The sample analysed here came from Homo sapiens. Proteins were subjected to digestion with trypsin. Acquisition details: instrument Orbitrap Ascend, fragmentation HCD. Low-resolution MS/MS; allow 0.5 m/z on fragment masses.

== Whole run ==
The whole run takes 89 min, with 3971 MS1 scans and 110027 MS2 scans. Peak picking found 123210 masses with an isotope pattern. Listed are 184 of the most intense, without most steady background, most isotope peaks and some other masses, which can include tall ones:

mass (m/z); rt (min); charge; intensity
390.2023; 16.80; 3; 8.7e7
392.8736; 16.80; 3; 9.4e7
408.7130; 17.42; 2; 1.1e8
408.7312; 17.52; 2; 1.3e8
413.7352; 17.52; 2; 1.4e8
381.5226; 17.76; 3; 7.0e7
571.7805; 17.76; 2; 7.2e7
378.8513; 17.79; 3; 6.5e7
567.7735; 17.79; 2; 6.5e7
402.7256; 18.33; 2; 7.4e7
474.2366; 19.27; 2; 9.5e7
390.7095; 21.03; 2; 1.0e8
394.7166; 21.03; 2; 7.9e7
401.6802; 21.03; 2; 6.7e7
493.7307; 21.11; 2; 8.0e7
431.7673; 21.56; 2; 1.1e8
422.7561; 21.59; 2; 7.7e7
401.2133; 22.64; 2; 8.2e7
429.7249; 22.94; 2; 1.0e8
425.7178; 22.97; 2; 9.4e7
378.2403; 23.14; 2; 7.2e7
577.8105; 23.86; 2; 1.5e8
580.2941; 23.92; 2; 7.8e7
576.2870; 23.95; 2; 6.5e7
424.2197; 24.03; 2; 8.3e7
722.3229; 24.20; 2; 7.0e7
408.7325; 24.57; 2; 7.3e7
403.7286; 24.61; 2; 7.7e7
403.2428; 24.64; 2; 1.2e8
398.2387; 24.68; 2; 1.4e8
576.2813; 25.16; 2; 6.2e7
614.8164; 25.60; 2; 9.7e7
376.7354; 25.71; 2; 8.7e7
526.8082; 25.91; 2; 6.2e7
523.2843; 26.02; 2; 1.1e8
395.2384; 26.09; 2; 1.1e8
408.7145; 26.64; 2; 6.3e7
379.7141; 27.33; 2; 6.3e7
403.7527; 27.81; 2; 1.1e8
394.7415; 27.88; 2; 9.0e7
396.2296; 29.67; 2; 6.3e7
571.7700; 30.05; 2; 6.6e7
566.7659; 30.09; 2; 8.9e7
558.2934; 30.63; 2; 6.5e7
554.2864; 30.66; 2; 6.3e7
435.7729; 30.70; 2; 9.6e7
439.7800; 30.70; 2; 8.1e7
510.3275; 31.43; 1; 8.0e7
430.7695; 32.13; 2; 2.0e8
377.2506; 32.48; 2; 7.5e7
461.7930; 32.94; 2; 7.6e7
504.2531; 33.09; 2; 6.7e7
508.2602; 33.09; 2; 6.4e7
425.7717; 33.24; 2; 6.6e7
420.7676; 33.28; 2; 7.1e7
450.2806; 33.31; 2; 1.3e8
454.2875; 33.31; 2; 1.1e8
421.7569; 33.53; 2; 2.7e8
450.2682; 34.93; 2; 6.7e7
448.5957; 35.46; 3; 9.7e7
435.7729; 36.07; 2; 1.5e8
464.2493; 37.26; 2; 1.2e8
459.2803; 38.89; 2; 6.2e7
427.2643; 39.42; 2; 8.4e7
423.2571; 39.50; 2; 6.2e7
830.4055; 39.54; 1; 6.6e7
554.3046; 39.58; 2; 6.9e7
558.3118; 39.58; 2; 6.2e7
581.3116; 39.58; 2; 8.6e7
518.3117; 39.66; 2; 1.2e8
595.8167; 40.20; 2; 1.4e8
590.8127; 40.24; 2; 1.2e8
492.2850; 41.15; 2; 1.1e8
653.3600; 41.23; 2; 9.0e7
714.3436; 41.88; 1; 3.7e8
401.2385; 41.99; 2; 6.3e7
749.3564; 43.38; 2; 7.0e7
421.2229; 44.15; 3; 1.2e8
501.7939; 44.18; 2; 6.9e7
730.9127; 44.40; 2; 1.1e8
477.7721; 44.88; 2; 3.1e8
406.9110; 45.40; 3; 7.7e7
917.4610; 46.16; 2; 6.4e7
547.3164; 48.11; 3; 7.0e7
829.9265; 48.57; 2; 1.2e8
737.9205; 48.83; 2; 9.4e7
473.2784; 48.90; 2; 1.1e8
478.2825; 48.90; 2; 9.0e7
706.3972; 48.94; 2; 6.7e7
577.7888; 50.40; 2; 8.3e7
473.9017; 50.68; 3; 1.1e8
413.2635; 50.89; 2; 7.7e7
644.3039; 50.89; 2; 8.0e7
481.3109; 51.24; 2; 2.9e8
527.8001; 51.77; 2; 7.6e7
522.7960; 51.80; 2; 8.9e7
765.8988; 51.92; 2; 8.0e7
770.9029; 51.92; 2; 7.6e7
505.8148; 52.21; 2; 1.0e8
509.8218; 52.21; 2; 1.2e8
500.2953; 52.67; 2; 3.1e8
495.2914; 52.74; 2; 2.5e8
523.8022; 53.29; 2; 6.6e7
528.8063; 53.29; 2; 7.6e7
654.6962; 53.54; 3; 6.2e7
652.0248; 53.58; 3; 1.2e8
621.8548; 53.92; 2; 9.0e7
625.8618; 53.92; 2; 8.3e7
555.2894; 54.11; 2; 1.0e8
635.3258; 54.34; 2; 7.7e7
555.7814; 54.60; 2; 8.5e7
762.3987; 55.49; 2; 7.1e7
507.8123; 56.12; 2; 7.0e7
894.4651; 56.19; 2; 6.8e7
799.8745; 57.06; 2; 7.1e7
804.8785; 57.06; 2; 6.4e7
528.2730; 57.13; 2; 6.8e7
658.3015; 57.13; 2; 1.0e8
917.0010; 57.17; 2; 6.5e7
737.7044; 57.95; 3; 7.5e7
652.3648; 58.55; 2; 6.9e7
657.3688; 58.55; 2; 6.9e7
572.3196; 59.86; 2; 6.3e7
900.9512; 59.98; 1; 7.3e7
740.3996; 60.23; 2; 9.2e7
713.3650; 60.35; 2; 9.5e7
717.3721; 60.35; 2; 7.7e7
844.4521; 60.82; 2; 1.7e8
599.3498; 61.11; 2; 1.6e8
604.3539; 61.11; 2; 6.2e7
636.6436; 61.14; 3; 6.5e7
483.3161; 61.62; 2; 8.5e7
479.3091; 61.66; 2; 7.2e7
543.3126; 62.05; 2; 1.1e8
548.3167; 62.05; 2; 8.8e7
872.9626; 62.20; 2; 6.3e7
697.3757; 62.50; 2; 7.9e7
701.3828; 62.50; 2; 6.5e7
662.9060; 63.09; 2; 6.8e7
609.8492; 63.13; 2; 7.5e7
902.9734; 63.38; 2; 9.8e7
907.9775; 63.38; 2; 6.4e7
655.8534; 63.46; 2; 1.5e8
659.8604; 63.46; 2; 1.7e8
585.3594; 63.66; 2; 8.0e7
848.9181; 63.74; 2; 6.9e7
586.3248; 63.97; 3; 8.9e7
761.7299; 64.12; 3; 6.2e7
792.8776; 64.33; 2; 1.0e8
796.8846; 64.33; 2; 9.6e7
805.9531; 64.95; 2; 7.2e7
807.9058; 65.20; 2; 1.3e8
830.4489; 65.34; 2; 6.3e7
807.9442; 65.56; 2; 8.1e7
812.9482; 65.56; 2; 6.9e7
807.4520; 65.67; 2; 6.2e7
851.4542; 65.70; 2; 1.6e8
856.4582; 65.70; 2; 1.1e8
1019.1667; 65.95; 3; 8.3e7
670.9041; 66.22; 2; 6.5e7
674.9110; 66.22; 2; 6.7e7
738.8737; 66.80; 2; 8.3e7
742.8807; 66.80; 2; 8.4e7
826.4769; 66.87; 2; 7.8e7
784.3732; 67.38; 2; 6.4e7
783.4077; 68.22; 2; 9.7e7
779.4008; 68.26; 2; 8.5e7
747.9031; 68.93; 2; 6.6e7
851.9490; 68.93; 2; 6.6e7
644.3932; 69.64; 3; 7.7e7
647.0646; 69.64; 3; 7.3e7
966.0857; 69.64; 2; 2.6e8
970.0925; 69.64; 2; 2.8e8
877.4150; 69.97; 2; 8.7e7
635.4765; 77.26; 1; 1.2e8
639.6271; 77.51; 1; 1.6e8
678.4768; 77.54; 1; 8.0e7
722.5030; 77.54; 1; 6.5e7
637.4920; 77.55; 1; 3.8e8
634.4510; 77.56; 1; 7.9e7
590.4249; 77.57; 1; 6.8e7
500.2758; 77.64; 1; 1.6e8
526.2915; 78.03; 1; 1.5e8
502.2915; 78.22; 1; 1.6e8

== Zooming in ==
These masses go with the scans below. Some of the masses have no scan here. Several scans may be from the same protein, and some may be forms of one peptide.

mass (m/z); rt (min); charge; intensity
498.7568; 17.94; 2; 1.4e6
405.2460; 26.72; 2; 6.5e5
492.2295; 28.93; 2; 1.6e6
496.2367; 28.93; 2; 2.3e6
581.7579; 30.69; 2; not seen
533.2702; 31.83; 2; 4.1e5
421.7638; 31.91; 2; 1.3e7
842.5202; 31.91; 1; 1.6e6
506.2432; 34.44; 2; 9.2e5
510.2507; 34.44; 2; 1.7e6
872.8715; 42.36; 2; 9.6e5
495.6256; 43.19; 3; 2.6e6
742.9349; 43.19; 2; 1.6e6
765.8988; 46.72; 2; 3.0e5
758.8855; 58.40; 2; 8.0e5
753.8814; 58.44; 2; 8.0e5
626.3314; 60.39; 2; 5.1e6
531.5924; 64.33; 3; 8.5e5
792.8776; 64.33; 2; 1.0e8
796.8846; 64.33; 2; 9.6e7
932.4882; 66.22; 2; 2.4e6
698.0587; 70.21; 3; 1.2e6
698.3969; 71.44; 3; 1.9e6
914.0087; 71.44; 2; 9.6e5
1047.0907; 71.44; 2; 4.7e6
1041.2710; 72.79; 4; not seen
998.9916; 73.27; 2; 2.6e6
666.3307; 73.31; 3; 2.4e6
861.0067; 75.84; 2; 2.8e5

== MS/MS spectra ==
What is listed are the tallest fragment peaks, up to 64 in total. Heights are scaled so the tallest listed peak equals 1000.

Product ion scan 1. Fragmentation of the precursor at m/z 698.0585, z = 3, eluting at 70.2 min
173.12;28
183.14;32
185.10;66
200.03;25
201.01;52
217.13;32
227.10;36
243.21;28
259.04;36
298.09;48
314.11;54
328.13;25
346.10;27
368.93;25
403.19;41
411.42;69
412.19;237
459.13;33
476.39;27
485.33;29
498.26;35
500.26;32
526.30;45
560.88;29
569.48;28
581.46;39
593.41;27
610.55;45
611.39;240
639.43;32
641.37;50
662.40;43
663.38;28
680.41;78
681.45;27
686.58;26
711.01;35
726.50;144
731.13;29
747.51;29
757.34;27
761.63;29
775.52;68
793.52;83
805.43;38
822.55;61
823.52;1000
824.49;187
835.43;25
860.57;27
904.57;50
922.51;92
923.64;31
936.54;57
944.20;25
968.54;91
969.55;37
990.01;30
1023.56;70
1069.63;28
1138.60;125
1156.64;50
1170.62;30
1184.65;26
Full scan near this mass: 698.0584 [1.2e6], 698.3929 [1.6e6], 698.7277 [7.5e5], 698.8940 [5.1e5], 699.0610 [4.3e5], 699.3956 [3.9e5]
First choice: EK(+8)LDSVIEFSIPDSLLIR(+10)
Estimated probability: 99%
Source protein: Adenylate kinase 2, mitochondrial (AK2, P54819)
Peak identities:
  823.52 y7
  611.39 y5
  412.19 y7^2
  824.49 y7 13C
  726.50 y6
  1138.60 b10-H2O
  922.51 b8
  793.52 b7
  680.41 b6
  1023.56 y9
  411.42 y3
  775.52 b7-H2O
  185.10 y1
  936.54 y8
  1156.64 b10
  662.40 b6-H2O
  581.46 b5
  923.64 b8 13C
  1170.62 y10
  1069.63 b9
  681.45 b6 13C
  593.41 y5-H2O

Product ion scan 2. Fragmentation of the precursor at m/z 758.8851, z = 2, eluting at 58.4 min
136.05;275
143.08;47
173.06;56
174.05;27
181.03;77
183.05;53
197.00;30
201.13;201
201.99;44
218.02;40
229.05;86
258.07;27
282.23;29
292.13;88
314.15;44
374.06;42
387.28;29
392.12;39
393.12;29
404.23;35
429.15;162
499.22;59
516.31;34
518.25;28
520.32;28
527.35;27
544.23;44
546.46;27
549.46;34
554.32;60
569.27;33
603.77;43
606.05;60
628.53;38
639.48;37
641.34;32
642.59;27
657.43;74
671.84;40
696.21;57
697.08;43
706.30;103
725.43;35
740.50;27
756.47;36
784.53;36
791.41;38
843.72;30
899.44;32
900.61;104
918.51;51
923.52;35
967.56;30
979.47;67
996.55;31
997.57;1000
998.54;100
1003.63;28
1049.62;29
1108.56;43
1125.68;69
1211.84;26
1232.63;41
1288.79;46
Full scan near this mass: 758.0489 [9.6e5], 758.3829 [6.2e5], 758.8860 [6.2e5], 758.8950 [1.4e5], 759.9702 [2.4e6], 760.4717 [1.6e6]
First choice: EVYQPGSVLDFPR(+10)
Estimated probability: 99%
Source protein: Guanine nucleotide-binding protein-like 1 (GNL1, P36915)
Peak identities:
  997.57 y9
  136.05 imm. Y
  201.13 a2
  429.15 y3
  900.61 y8
  998.54 y9 13C
  229.05 b2
  1125.68 y10
  979.47 y9-H2O
  1288.79 y11
  544.23 y4
  1108.56 y10-NH3
  392.12 b3
  639.48 y5-H2O
  756.47 y6
  282.23 y2
  520.32 b4
  527.35 y4-NH3

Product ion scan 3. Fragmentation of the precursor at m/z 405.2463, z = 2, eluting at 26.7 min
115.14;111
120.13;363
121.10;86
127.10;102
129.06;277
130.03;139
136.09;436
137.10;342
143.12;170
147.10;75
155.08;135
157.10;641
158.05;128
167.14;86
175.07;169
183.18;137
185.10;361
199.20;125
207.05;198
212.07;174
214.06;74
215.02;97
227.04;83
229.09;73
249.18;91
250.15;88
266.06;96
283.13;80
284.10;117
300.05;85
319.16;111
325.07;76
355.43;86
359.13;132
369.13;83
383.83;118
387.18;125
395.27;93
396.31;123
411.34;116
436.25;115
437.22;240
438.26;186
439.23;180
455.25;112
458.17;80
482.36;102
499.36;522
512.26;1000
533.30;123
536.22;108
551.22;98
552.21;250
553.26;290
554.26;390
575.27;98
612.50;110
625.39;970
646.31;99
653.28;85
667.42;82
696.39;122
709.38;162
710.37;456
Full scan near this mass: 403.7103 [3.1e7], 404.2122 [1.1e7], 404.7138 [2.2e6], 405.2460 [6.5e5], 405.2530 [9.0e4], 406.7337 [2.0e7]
First choice: ALLGGNVR(+10)
Estimated probability: 99%
Source protein: Long-chain-fatty-acid--CoA ligase 4 (ACSL4, O60488)
Peak identities:
  512.26 y5
  625.39 y6
  157.10 a2
  185.10 y1 or b2
  396.31 p-H2O^2
  284.10 y2
  455.25 y4
  167.14 b2-H2O or y1-H2O

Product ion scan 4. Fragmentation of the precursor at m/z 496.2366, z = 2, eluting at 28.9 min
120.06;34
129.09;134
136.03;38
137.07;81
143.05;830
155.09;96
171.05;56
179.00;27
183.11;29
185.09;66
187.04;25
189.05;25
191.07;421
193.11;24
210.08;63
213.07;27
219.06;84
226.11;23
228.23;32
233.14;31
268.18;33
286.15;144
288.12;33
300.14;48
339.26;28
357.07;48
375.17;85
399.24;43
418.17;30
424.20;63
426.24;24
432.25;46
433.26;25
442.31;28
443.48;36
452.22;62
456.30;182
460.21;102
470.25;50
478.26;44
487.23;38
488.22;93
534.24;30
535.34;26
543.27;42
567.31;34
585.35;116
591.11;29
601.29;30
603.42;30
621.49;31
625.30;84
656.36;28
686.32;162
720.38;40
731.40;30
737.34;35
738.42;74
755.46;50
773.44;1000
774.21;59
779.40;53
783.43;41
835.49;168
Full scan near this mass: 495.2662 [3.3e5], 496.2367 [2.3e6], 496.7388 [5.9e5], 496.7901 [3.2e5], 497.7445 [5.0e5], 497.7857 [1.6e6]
First choice: SMSTEGLMK(+8)
Estimated probability: 99%
Source protein: Citrate synthase, mitochondrial (CS, O75390)
Peak identities:
  773.44 y7
  191.07 a2
  456.30 y4
  686.32 y6
  286.15 y2
  585.35 y5
  155.09 y1
  488.22 p-NH3^2
  219.06 b2
  137.07 y1-H2O
  755.46 y7-H2O
  399.24 y3
  567.31 y5-H2O
  288.12 b3-H2O
  268.18 y2-H2O

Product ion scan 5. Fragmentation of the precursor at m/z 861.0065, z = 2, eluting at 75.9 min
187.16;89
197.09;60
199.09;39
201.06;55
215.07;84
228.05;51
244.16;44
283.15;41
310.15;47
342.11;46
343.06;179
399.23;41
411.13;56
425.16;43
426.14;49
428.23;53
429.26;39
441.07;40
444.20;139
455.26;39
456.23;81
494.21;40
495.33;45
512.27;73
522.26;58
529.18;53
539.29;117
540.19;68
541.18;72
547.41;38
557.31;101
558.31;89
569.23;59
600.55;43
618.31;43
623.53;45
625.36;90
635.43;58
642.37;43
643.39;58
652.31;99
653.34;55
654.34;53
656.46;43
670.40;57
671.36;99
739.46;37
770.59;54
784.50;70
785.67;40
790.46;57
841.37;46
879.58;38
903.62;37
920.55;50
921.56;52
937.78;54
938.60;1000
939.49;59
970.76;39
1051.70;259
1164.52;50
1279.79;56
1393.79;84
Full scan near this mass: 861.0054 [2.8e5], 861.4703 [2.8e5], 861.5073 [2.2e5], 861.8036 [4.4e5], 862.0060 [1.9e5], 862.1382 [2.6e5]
First choice: ITLNDLIPAFQNLLK(+8)
Estimated probability: 99%
Source protein: Serine/threonine-protein phosphatase 2A 65 kDa regulatory subunit A beta isoform (PPP2R1B, P30154)
Peak identities:
  938.60 y8
  1051.70 y9
  539.29 b5-H2O
  557.31 b5
  652.31 b6-H2O
  187.16 a2
  1393.79 y12
  215.07 b2
  197.09 b2-H2O
  939.49 y8 13C
  670.40 b6
  1279.79 y11
  770.59 y6
  921.56 y8-NH3
  920.55 y8-H2O
  310.15 b3-H2O
  495.33 y4
  623.53 y5
  642.37 a6
  425.16 b4-NH3

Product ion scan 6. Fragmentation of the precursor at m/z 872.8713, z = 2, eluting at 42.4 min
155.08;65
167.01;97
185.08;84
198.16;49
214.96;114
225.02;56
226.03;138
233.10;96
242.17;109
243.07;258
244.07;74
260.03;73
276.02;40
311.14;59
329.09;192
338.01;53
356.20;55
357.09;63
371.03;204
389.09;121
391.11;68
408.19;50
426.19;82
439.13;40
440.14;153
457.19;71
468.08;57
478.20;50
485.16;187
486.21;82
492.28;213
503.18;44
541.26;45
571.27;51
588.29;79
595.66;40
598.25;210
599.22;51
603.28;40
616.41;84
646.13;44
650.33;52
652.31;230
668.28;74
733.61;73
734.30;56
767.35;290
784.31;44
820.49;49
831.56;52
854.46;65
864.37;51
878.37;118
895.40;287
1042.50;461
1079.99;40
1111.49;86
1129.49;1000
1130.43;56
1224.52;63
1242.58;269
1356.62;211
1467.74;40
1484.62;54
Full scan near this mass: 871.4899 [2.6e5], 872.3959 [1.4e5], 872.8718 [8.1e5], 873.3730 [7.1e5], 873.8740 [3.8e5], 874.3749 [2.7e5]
First choice: EMQNLSFQDC(cam)YSSK(+8)
Estimated probability: 99%
Source protein: Enoyl-CoA hydratase, mitochondrial (ECHS1, P30084)
Peak identities:
  1129.49 y9
  1042.50 y8
  767.35 y6
  895.40 y7
  1242.58 y10
  243.07 b2-H2O
  652.31 y5
  492.28 y4
  1356.62 y11
  598.25 b5-H2O
  371.03 b3-H2O
  329.09 y3
  485.16 b4-H2O
  389.09 b3
  878.37 y7-NH3
  242.17 y2
  233.10 a2
  1111.49 y9-H2O
  616.41 b5
  588.29 a5
  155.08 y1
  1224.52 y10-H2O
  311.14 y3-H2O
  1130.43 y9 13C
  1484.62 y12
  503.18 b4
  1467.74 y12-NH3

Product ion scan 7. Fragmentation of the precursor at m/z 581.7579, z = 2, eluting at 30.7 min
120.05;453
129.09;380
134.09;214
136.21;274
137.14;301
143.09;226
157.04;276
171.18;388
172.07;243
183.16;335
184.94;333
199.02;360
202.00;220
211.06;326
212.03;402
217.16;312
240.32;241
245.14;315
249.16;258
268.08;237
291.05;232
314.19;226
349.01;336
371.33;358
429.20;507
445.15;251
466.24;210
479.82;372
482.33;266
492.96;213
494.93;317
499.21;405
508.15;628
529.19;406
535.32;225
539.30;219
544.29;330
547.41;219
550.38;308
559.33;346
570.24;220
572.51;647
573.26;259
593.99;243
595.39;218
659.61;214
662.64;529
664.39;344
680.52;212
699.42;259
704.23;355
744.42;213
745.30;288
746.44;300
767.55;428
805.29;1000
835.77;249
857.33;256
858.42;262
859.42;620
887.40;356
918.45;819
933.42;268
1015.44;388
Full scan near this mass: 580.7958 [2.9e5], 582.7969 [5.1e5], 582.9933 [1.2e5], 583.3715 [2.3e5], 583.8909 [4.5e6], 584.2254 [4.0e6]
First choice: FPLTC(cam)DGC(cam)GK(+8)
Estimated probability: 99%
Source protein: TNF receptor-associated factor 2 (TRAF2, Q12933)
Peak identities:
  805.29 y7
  918.45 y8
  572.51 p-H2O^2
  508.15 y9^2
  429.20 y4
  212.03 y2
  1015.44 y9
  704.23 y6
  544.29 y5
  245.14 b2
  217.16 a2
  137.14 y1-H2O
  933.42 b8-H2O

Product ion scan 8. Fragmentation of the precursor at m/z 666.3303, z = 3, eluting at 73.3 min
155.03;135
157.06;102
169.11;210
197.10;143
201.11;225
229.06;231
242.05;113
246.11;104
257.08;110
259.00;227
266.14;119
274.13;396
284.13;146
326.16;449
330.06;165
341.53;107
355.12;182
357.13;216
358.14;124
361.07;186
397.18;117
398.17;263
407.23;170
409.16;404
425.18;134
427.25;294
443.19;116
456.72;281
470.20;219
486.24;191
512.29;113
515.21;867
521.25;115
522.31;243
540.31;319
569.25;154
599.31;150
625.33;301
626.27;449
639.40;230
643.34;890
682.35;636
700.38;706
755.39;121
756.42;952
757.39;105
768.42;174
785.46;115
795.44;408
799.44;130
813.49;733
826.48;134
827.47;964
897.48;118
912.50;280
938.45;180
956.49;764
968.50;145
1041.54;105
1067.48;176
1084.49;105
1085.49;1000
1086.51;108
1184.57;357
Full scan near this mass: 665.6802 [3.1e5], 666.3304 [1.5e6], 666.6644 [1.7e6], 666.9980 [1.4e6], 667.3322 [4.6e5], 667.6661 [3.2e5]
First choice: IC(cam)PVETLVEEAIQC(cam)AEK(+8)
Estimated probability: 99%
Source protein: Enoyl-CoA hydratase, mitochondrial (ECHS1, P30084)
Peak identities:
  1085.49 y9
  827.47 y7
  756.42 y6
  643.34 y5
  515.21 y4
  956.49 y8
  813.49 b7
  700.38 b6
  682.35 b6-H2O
  626.27 y5-NH3
  795.44 b7-H2O
  274.13 b2
  1184.57 y10
  625.33 y5-H2O
  456.72 b8^2
  912.50 b8
  470.20 b4
  355.12 y3
  938.45 y8-H2O
  1067.48 y9-H2O
  599.31 b5
  284.13 y2
  155.03 y1
  266.14 y2-H2O
  521.25 b9^2
  785.46 a7
  512.29 b9-H2O^2
  1086.51 y9 13C
  1041.54 b9
  757.39 y6 13C
  246.11 a2

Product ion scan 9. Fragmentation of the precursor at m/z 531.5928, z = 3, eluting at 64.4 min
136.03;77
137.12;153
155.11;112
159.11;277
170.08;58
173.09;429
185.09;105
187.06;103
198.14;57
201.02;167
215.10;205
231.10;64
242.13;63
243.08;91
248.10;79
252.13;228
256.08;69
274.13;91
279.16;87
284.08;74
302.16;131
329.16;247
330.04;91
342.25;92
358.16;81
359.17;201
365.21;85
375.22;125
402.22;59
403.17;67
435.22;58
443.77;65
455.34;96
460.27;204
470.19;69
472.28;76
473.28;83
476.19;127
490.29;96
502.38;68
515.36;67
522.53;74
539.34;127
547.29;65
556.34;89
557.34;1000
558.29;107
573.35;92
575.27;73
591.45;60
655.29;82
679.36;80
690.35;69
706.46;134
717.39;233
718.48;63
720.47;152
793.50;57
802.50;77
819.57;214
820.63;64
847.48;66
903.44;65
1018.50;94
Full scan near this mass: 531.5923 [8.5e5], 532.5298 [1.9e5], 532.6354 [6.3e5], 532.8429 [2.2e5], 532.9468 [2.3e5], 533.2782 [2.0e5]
First choice: SIQFVDWC(cam)PTGFK(+8)
Estimated probability: 99%
Source protein: Tubulin alpha-1B chain (TUBA1B, P68363) (or a close relative)
Peak identities:
  557.34 y5
  173.09 a2
  159.11 imm. W
  329.16 b3
  717.39 y6
  460.27 y4
  359.17 y3
  201.02 b2
  137.12 y1-H2O
  302.16 y2
  539.34 y5-H2O
  476.19 b4
  155.11 y1
  1018.50 y8
  342.25 y3-NH3
  279.16 y5^2
  284.08 y2-H2O
  575.27 b5
  690.35 b6
  547.29 a5
  903.44 y7
  718.48 y6 13C

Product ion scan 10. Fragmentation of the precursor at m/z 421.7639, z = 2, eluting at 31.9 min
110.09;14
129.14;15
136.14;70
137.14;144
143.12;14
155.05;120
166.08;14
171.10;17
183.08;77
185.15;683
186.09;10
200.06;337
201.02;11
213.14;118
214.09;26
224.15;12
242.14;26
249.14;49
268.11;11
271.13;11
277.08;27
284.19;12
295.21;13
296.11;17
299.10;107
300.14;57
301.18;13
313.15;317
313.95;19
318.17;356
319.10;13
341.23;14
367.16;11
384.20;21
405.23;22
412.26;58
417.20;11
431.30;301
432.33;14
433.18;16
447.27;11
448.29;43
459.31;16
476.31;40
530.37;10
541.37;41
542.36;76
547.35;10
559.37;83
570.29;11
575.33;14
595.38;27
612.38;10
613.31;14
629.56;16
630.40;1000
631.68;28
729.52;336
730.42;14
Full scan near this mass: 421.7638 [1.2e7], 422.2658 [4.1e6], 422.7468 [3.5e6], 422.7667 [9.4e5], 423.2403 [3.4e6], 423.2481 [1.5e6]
First choice: LVAQLYK(+8)
Estimated probability: 99%
Source protein: Citrate synthase, mitochondrial (CS, O75390)
Peak identities:
  630.40 y5
  185.15 a2
  318.17 y2
  729.52 y6
  431.30 y3
  137.14 y1-H2O
  155.05 y1
  213.14 b2
  559.37 y4
  542.36 y4-NH3
  136.14 imm. Y
  412.26 b4
  541.37 y4-H2O
  384.20 a4
  432.33 y3 13C
  730.42 y6 13C

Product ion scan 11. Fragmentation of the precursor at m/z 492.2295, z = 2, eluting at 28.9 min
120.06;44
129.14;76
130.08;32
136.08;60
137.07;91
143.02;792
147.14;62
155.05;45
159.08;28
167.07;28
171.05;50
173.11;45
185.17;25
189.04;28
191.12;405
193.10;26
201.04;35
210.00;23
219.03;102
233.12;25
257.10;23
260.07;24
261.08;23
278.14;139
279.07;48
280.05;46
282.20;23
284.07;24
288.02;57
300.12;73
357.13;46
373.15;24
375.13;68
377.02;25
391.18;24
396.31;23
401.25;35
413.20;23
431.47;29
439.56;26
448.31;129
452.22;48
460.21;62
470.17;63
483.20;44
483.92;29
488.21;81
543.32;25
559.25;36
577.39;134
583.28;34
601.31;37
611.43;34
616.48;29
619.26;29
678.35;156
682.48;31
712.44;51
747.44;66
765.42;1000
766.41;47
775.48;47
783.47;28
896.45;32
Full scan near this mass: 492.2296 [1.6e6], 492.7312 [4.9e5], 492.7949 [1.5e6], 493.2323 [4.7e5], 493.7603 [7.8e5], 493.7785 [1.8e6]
Relative to scan 4, this peptide measures about 8.01 Da lighter. Shared peaks include scan 4's b2. Moved by the same mass: that scan's y1 to 147.14, y3 to 391.18, y4 to 448.31, y5 to 577.39, y6 to 678.35.
First choice: SMSTEGLMK
Estimated probability: 99%
Source protein: Citrate synthase, mitochondrial (CS, O75390)
Peak identities:
  765.42 y7
  191.12 a2
  678.35 y6
  278.14 y2 or a3
  577.39 y5
  448.31 y4
  219.03 b2
  129.14 y1-H2O
  747.44 y7-H2O
  147.14 y1
  766.41 y7 13C
  559.25 y5-H2O
  201.04 b2-H2O
  896.45 y8
  391.18 y3

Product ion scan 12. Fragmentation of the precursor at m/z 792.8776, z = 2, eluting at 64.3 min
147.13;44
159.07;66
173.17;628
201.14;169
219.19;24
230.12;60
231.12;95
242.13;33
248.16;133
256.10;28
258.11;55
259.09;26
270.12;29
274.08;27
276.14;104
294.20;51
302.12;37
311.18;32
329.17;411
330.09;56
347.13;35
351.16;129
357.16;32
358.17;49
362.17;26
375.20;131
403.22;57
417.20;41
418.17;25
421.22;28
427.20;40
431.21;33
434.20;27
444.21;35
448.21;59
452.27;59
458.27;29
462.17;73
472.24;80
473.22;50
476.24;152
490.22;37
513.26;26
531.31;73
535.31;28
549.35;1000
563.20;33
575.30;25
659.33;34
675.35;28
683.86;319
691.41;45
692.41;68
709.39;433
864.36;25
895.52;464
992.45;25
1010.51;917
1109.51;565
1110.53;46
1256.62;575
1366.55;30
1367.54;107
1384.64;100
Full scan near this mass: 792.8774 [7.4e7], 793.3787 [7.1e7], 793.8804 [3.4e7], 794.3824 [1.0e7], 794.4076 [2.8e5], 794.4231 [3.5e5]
Against scan 9, the neutral mass is about 8.02 Da lighter. Shared peaks include scan 9's b2, b3, b4 and b5. Shifted by that mass: that scan's y1 to 147.13, y2 to 294.20, y3 to 351.16, y4 to 452.27, y5 to 549.35.
First choice: SIQFVDWC(cam)PTGFK
Estimated probability: 99%
Source protein: Tubulin alpha-1B chain (TUBA1B, P68363) (or a close relative)
Peak identities:
  549.35 y5
  1010.51 y8
  173.17 a2
  1256.62 y10
  1109.51 y9
  895.52 y7
  709.39 y6
  329.17 b3
  683.86 y11-H2O^2
  201.14 b2
  476.24 b4
  351.16 y3
  1367.54 y11-NH3
  276.14 y2-H2O
  1384.64 y11
  531.31 y5-H2O
  692.41 y6-NH3
  159.07 imm. W
  452.27 y4
  294.20 y2
  1110.53 y9 13C
  691.41 y6-H2O
  147.13 y1
  311.18 b3-H2O
  1366.55 y11-H2O
  458.27 b4-H2O
  434.20 y4-H2O
  992.45 y8-H2O
  575.30 b5

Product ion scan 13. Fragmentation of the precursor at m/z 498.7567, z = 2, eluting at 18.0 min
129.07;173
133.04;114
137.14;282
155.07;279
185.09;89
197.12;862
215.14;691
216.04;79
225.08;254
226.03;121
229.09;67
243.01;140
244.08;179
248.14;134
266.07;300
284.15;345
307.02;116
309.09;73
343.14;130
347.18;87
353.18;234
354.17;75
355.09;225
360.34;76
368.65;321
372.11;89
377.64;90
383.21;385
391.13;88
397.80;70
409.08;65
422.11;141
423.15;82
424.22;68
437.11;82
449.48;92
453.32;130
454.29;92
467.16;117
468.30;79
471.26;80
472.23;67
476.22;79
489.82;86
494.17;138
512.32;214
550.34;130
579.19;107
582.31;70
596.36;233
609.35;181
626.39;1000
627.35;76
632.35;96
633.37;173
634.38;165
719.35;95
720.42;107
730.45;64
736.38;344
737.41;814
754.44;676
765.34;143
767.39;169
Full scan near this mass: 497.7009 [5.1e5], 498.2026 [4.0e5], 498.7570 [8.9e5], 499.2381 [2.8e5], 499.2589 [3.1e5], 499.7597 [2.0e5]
First choice: ELQNEVEK(+8)
Estimated probability: 99%
Source protein: Polyadenylate-binding protein 2 (PABPN1, Q86U42) (or a close relative)
Peak identities:
  626.39 y5
  737.41 y6-NH3
  215.14 a2
  754.44 y6
  383.21 y3
  284.15 y2
  137.14 y1-H2O
  155.07 y1
  225.08 b2-H2O
  353.18 b3-H2O
  596.36 b5-H2O
  512.32 y4
  609.35 y5-NH3
  243.01 b2
  343.14 a3
  467.16 b4-H2O
  489.82 p-H2O^2
  627.35 y5 13C

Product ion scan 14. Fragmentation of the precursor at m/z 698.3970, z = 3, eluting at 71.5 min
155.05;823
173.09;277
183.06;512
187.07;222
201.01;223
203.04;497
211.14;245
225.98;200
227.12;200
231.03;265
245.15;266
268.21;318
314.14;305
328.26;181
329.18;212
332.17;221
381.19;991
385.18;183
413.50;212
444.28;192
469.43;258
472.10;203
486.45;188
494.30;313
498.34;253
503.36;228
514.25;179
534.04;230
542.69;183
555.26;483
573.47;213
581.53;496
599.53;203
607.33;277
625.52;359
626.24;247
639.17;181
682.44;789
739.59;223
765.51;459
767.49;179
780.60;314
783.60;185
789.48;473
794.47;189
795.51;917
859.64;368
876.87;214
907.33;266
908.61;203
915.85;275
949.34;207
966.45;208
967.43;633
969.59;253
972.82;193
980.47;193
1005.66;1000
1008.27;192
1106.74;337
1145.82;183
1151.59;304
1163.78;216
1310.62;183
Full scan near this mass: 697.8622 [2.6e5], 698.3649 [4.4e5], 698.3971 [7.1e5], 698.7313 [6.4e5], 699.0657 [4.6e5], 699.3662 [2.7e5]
First choice: VMTIAPGLFGTPLLTSLPEK(+8)
Estimated probability: 99%
Source protein: 3-hydroxyacyl-CoA dehydrogenase type-2 (HSD17B10, Q99714)
Peak identities:
  1005.66 y9
  381.19 y3
  795.51 y7
  155.05 y1
  682.44 y6
  203.04 a2
  581.53 y5
  789.48 y15^2
  765.51 b8-H2O
  1106.74 y10
  494.30 y4
  231.03 b2
  969.59 b10-H2O
  498.34 b5-H2O
  503.36 y9^2
  332.17 b3
  1163.78 y11
  573.47 y11-H2O^2
  908.61 y8
  783.60 b8

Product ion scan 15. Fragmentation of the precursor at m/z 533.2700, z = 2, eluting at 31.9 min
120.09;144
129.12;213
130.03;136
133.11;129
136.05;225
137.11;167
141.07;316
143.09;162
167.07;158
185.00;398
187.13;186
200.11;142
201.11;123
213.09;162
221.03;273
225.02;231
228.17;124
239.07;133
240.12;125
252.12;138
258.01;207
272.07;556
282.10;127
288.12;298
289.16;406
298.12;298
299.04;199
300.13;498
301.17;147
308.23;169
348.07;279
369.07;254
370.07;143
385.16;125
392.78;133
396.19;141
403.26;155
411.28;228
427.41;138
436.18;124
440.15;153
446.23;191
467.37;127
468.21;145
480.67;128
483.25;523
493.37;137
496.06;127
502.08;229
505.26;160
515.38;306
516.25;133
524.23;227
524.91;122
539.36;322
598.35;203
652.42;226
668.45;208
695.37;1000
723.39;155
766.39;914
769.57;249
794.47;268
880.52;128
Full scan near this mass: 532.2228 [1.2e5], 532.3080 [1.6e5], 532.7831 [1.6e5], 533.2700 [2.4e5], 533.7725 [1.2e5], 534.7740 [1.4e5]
First choice: LWAPDSPNR(+10)
Estimated probability: 99%
Source protein: Phospholipase A-2-activating protein (PLAA, Q9Y263)
Peak identities:
  695.37 y6
  766.39 y7
  272.07 a2
  483.25 y4
  300.13 b2
  185.00 y1
  524.23 p-H2O^2
  598.35 y5
  167.07 y1-H2O
  468.21 b4
  396.19 y3
  282.10 y2-NH3 or b2-H2O

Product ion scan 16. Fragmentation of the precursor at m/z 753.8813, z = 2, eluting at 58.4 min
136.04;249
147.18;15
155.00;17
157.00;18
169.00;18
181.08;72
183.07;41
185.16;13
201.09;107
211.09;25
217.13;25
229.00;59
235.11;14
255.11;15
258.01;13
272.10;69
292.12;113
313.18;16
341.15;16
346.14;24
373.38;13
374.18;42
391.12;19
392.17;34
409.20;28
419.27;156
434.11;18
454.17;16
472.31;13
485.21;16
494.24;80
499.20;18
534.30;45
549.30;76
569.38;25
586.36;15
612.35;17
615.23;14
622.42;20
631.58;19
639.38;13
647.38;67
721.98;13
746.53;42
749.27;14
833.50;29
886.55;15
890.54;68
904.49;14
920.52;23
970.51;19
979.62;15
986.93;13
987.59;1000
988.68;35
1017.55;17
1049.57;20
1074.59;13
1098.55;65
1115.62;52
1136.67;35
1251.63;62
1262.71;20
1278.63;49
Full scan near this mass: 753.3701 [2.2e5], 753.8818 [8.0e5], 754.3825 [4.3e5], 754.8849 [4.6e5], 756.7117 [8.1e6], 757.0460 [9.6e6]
Compared with scan 2, the neutral mass is about 10.01 Da lighter. Recurring here: that scan's b2 and b3. Moved by the same mass: scan 2's y2 to 272.10, y3 to 419.27, y4 to 534.30, y6 to 746.53, y8 to 890.54.
First choice: EVYQPGSVLDFPR
Estimated probability: 99%
Source protein: Guanine nucleotide-binding protein-like 1 (GNL1, P36915)
Peak identities:
  987.59 y9
  136.04 imm. Y
  419.27 y3
  201.09 a2
  494.24 y9^2
  549.30 y10-H2O^2
  272.10 y2
  890.54 y8
  647.38 y5
  1098.55 y10-NH3
  229.00 b2
  1115.62 y10
  1278.63 y11
  534.30 y4
  746.53 y6
  374.18 b3-H2O
  988.68 y9 13C
  392.17 b3
  833.50 y7
  211.09 b2-H2O

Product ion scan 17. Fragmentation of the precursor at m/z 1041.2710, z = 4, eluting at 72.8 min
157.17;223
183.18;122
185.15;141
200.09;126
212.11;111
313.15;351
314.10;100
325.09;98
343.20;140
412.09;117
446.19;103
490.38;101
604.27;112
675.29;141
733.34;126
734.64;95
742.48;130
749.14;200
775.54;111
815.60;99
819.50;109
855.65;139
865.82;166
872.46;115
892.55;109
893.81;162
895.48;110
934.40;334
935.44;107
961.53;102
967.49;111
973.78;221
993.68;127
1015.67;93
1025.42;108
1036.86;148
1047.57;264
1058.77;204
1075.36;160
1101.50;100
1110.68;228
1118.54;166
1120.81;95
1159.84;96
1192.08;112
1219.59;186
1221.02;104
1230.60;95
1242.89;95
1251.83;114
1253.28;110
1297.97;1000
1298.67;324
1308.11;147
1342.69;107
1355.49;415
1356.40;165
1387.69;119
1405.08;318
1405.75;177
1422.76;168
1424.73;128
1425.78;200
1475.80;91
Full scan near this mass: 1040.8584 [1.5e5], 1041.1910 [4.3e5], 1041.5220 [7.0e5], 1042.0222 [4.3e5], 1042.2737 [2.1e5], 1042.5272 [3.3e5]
First choice: AALPSHVVTMLDNFPTNLHPMSQLSAAVTALNSESNFAR(+10)
Estimated probability: 90%
Source protein: Citrate synthase, mitochondrial (CS, O75390)
Peak identities:
  934.40 y8
  1047.57 y9
  749.14 b14^2
  1219.59 y11
  1422.76 b27^2
  1118.54 y10
  1036.86 p-H2O^4
  1308.11 b24^2
  675.29 b13^2
  185.15 y1
  733.34 y6
  1387.69 b26^2
  1251.83 b23^2
  604.27 y5
  775.54 b8
  935.44 y8 13C
  1342.69 b25-H2O^2
  961.53 b18^2
  1101.50 y10-NH3

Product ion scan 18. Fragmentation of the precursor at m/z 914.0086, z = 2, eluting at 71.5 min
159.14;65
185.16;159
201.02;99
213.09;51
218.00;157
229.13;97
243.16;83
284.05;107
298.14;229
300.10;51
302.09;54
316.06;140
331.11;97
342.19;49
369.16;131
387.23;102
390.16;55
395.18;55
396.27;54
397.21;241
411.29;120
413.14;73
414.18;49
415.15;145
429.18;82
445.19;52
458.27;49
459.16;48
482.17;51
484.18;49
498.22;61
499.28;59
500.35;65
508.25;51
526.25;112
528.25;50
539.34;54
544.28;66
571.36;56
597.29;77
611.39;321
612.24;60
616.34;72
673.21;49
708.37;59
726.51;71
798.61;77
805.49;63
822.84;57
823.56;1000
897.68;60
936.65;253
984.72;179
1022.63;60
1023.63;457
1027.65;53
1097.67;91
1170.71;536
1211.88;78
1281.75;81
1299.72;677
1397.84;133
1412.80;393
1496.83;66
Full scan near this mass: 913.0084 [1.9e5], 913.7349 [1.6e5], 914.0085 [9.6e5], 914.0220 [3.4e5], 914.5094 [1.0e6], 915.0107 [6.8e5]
Relative to scan 1, this peptide measures about 265.15 Da lighter. Recurring here: scan 1's y1, y3, y5, y6, y7, y8, y9 and y10. Shifted by that mass: that scan's b5 to 316.06 (b3 here), b6 to 415.15 (b4 here), b7 to 528.25 (b5 here).
First choice: LDSVIEFSIPDSLLIR(+10)
Estimated probability: 99%
Source protein: Adenylate kinase 2, mitochondrial (AK2, P54819)
Peak identities:
  823.56 y7
  1299.72 y11
  1170.71 y10
  1023.63 y9
  1412.80 y12
  611.39 y5
  936.65 y8
  397.21 b4-H2O
  298.14 b3-H2O or y2
  185.16 y1
  415.15 b4
  316.06 b3
  411.29 y3
  387.23 a4
  201.02 a2
  229.13 b2
  1281.75 y11-H2O
  726.51 y6
  500.35 a5
  805.49 y7-H2O
  612.24 y5 13C
  708.37 y6-H2O
  528.25 b5

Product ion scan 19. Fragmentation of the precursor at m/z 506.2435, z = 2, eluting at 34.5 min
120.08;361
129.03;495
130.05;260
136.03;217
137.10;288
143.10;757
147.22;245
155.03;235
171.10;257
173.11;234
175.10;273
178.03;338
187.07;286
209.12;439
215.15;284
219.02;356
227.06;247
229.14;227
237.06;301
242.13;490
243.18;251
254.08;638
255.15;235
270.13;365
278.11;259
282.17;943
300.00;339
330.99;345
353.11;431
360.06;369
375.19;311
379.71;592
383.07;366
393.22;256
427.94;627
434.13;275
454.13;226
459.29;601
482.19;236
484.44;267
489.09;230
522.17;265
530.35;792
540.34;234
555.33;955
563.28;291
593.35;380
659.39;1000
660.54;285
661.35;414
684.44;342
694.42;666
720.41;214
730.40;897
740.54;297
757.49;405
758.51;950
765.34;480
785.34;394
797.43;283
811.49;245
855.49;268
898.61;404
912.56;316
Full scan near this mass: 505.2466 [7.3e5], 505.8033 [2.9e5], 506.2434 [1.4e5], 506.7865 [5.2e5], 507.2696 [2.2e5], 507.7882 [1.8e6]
First choice: EGMTAFVEK
Estimated probability: 90%
Source protein: Enoyl-CoA hydratase, mitochondrial (ECHS1, P30084)
Peak identities:
  694.42 y6
  129.03 y1-H2O
  593.35 y5
  120.08 imm. F
  375.19 y3
  187.07 b2
  522.17 y4
  147.22 y1

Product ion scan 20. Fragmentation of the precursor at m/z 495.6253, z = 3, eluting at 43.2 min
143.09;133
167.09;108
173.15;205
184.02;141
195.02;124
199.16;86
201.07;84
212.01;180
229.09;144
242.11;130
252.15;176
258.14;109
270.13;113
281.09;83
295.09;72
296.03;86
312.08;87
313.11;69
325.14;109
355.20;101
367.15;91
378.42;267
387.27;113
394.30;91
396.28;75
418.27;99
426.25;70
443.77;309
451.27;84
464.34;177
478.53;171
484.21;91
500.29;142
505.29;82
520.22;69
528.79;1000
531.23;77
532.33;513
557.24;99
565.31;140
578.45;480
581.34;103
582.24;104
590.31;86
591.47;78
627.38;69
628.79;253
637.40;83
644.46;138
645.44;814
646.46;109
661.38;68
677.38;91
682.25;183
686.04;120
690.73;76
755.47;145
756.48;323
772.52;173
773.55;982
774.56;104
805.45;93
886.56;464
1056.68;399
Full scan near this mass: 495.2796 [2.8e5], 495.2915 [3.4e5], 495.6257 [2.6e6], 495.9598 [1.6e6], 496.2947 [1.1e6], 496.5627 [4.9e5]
First choice: NNTVGLIQLNR(+10)PK(+8)
Estimated probability: 99%
Source protein: Enoyl-CoA hydratase, mitochondrial (ECHS1, P30084)
Peak identities:
  528.79 y9^2
  773.55 y6
  645.44 y5
  532.33 y4
  578.45 y10^2
  886.56 y7
  1056.68 y9
  756.48 y6-NH3
  443.77 y7^2
  628.79 y11^2
  252.15 y2
  229.09 b2
  500.29 y8^2
  686.04 y12^2
  387.27 y6^2
  646.46 y5 13C
  774.56 y6 13C
  581.34 b6-H2O
  418.27 y3
  312.08 b3-H2O
  201.07 a2
  627.38 y5-H2O

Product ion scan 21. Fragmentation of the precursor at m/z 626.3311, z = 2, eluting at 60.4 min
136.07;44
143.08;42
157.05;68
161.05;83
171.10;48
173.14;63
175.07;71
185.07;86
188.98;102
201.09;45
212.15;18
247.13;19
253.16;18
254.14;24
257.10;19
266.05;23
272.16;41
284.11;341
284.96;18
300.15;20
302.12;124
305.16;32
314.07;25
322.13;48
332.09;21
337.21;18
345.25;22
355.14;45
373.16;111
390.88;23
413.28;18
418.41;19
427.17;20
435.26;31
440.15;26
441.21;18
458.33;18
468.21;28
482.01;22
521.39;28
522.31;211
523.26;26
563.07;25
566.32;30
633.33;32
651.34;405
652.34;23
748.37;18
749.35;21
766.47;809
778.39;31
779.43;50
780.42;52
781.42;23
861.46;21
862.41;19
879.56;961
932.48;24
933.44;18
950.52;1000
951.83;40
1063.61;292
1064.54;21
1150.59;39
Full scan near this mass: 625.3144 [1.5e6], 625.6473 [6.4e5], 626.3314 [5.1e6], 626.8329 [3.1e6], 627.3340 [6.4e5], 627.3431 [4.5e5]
First choice: TSLALDESLFR
Estimated probability: 99%
Source protein: Polyadenylate-binding protein 2 (PABPN1, Q86U42) (or a close relative)
Peak identities:
  950.52 y8
  879.56 y7
  766.47 y6
  651.34 y5
  284.11 b3-H2O
  1063.61 y9
  522.31 y4
  302.12 b3
  373.16 b4
  188.98 b2
  161.05 a2
  175.07 y1
  157.05 y1-H2O
  322.13 y2
  171.10 b2-H2O
  355.14 b4-H2O
  1150.59 y10
  633.33 y5-H2O
  305.16 y2-NH3
  435.26 y3
  468.21 b5-H2O
  523.26 y4 13C
  932.48 y8-H2O
  652.34 y5 13C
  345.25 a4
  861.46 y7-H2O
  1064.54 y9 13C
  749.35 y6-NH3
  748.37 y6-H2O

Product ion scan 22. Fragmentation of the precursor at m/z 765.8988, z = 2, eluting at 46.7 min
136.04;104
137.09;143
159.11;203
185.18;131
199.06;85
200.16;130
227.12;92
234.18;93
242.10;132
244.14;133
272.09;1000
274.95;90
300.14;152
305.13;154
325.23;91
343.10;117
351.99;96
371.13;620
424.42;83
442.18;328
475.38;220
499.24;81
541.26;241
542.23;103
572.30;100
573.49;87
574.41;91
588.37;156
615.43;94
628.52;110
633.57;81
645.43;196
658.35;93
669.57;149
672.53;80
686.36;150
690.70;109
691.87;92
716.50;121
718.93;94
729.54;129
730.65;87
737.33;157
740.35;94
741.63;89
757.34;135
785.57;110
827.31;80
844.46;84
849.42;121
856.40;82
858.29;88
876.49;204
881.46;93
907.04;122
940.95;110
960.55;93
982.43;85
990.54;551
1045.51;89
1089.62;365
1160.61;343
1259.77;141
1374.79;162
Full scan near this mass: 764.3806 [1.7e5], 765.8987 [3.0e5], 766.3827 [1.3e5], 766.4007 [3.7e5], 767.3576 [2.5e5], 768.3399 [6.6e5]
First choice: (cam)-VDVAVNC(cam)AGIAVASK
Estimated probability: 85%
Source protein: 3-hydroxyacyl-CoA dehydrogenase type-2 (HSD17B10, Q99714)
Peak identities:
  272.09 b2
  371.13 b3
  990.54 y10
  1089.62 y11
  1160.61 y12
  442.18 b4
  541.26 b5
  475.38 y5
  876.49 y9
  645.43 y7
  1374.79 y14
  588.37 y6
  305.13 y3
  1259.77 y13
  244.14 a2
  716.50 y8
  542.23 b5 13C
  234.18 y2

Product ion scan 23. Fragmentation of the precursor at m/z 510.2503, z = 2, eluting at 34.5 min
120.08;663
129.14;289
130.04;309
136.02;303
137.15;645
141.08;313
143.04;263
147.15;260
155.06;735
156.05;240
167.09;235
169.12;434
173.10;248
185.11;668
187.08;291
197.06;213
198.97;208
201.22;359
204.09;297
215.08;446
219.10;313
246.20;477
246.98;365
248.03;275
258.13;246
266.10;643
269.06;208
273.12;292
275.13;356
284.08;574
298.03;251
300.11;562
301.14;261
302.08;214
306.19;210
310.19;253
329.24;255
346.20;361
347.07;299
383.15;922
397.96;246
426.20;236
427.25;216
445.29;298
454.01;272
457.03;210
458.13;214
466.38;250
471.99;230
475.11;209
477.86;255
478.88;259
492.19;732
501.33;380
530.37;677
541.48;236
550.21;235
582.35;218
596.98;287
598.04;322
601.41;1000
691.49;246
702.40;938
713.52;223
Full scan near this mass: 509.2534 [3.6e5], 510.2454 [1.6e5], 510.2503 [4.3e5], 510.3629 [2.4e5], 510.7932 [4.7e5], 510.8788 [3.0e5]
Relative to scan 19, this peptide measures about 8.01 Da heavier. The peaks in common include that scan's b2. Shifted by that mass: scan 19's y1 to 155.06, y3 to 383.15, y4 to 530.37, y5 to 601.41, y6 to 702.40.
First choice: EGMTAFVEK(+8)
Estimated probability: 99%
Source protein: Enoyl-CoA hydratase, mitochondrial (ECHS1, P30084)
Peak identities:
  601.41 y5
  702.40 y6
  383.15 y3
  155.06 y1
  530.37 y4
  120.08 imm. F
  137.15 y1-H2O
  284.08 y2
  300.11 b3-H2O
  169.12 b2-H2O
  501.33 p-H2O^2
  187.08 b2

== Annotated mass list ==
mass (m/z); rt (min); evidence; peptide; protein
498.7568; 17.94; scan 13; ELQNEVEK(+8); PABPN1 (or a close relative)
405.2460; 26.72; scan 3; ALLGGNVR(+10); ACSL4
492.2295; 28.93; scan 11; SMSTEGLMK; CS
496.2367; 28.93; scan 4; SMSTEGLMK(+8); CS
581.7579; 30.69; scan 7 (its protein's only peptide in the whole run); FPLTC(cam)DGC(cam)GK(+8); TRAF2 (rests on one peptide)
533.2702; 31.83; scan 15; LWAPDSPNR(+10); PLAA
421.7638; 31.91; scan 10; LVAQLYK(+8); CS
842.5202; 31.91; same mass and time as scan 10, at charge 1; LVAQLYK(+8); CS
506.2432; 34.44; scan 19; EGMTAFVEK; ECHS1
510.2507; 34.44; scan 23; EGMTAFVEK(+8); ECHS1
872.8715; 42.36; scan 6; EMQNLSFQDC(cam)YSSK(+8); ECHS1
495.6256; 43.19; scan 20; NNTVGLIQLNR(+10)PK(+8); ECHS1
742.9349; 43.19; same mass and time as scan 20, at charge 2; NNTVGLIQLNR(+10)PK(+8); ECHS1
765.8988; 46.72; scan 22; (cam)-VDVAVNC(cam)AGIAVASK; HSD17B10
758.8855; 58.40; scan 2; EVYQPGSVLDFPR(+10); GNL1
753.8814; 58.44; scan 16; EVYQPGSVLDFPR; GNL1
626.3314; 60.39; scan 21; TSLALDESLFR; PABPN1 (or a close relative)
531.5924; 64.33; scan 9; SIQFVDWC(cam)PTGFK(+8); TUBA1B (or a close relative)
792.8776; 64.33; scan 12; SIQFVDWC(cam)PTGFK; TUBA1B (or a close relative)
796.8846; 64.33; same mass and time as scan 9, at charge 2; SIQFVDWC(cam)PTGFK(+8); TUBA1B (or a close relative)
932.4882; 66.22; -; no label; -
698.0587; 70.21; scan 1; EK(+8)LDSVIEFSIPDSLLIR(+10); AK2
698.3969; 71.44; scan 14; VMTIAPGLFGTPLLTSLPEK(+8); HSD17B10
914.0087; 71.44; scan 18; LDSVIEFSIPDSLLIR(+10); AK2
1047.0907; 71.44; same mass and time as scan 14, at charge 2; VMTIAPGLFGTPLLTSLPEK(+8); HSD17B10
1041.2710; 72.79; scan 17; AALPSHVVTMLDNFPTNLHPMSQLSAAVTALNSESNFAR(+10); CS
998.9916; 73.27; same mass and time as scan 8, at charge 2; IC(cam)PVETLVEEAIQC(cam)AEK(+8); ECHS1
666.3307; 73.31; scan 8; IC(cam)PVETLVEEAIQC(cam)AEK(+8); ECHS1
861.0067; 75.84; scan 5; ITLNDLIPAFQNLLK(+8); PPP2R1B

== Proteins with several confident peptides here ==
- Scans 1 and 18: 2 peptides of Adenylate kinase 2, mitochondrial (AK2, P54819). These scans cover residues 120-137 of its 239 residues.
- Scans 4, 10, 11 and 17: 3 peptides of Citrate synthase, mitochondrial (CS, O75390). These scans cover residues 145-183, 376-382 and 451-459 of its 466 residues.
- Scans 6, 8, 19, 20 and 23: 4 peptides of Enoyl-CoA hydratase, mitochondrial (ECHS1, P30084). These scans cover residues 44-56, 102-115, 212-228 and 274-282 of its 290 residues.
- Scans 13 and 21: 2 peptides of Polyadenylate-binding protein 2 (PABPN1, Q86U42). These scans cover residues 138-145 and 228-238 of its 306 residues. Each could also come from a close relative.
- Scans 14 and 22: 2 peptides of 3-hydroxyacyl-CoA dehydrogenase type-2 (HSD17B10, Q99714). These scans cover residues 85-99 and 193-212 of its 261 residues.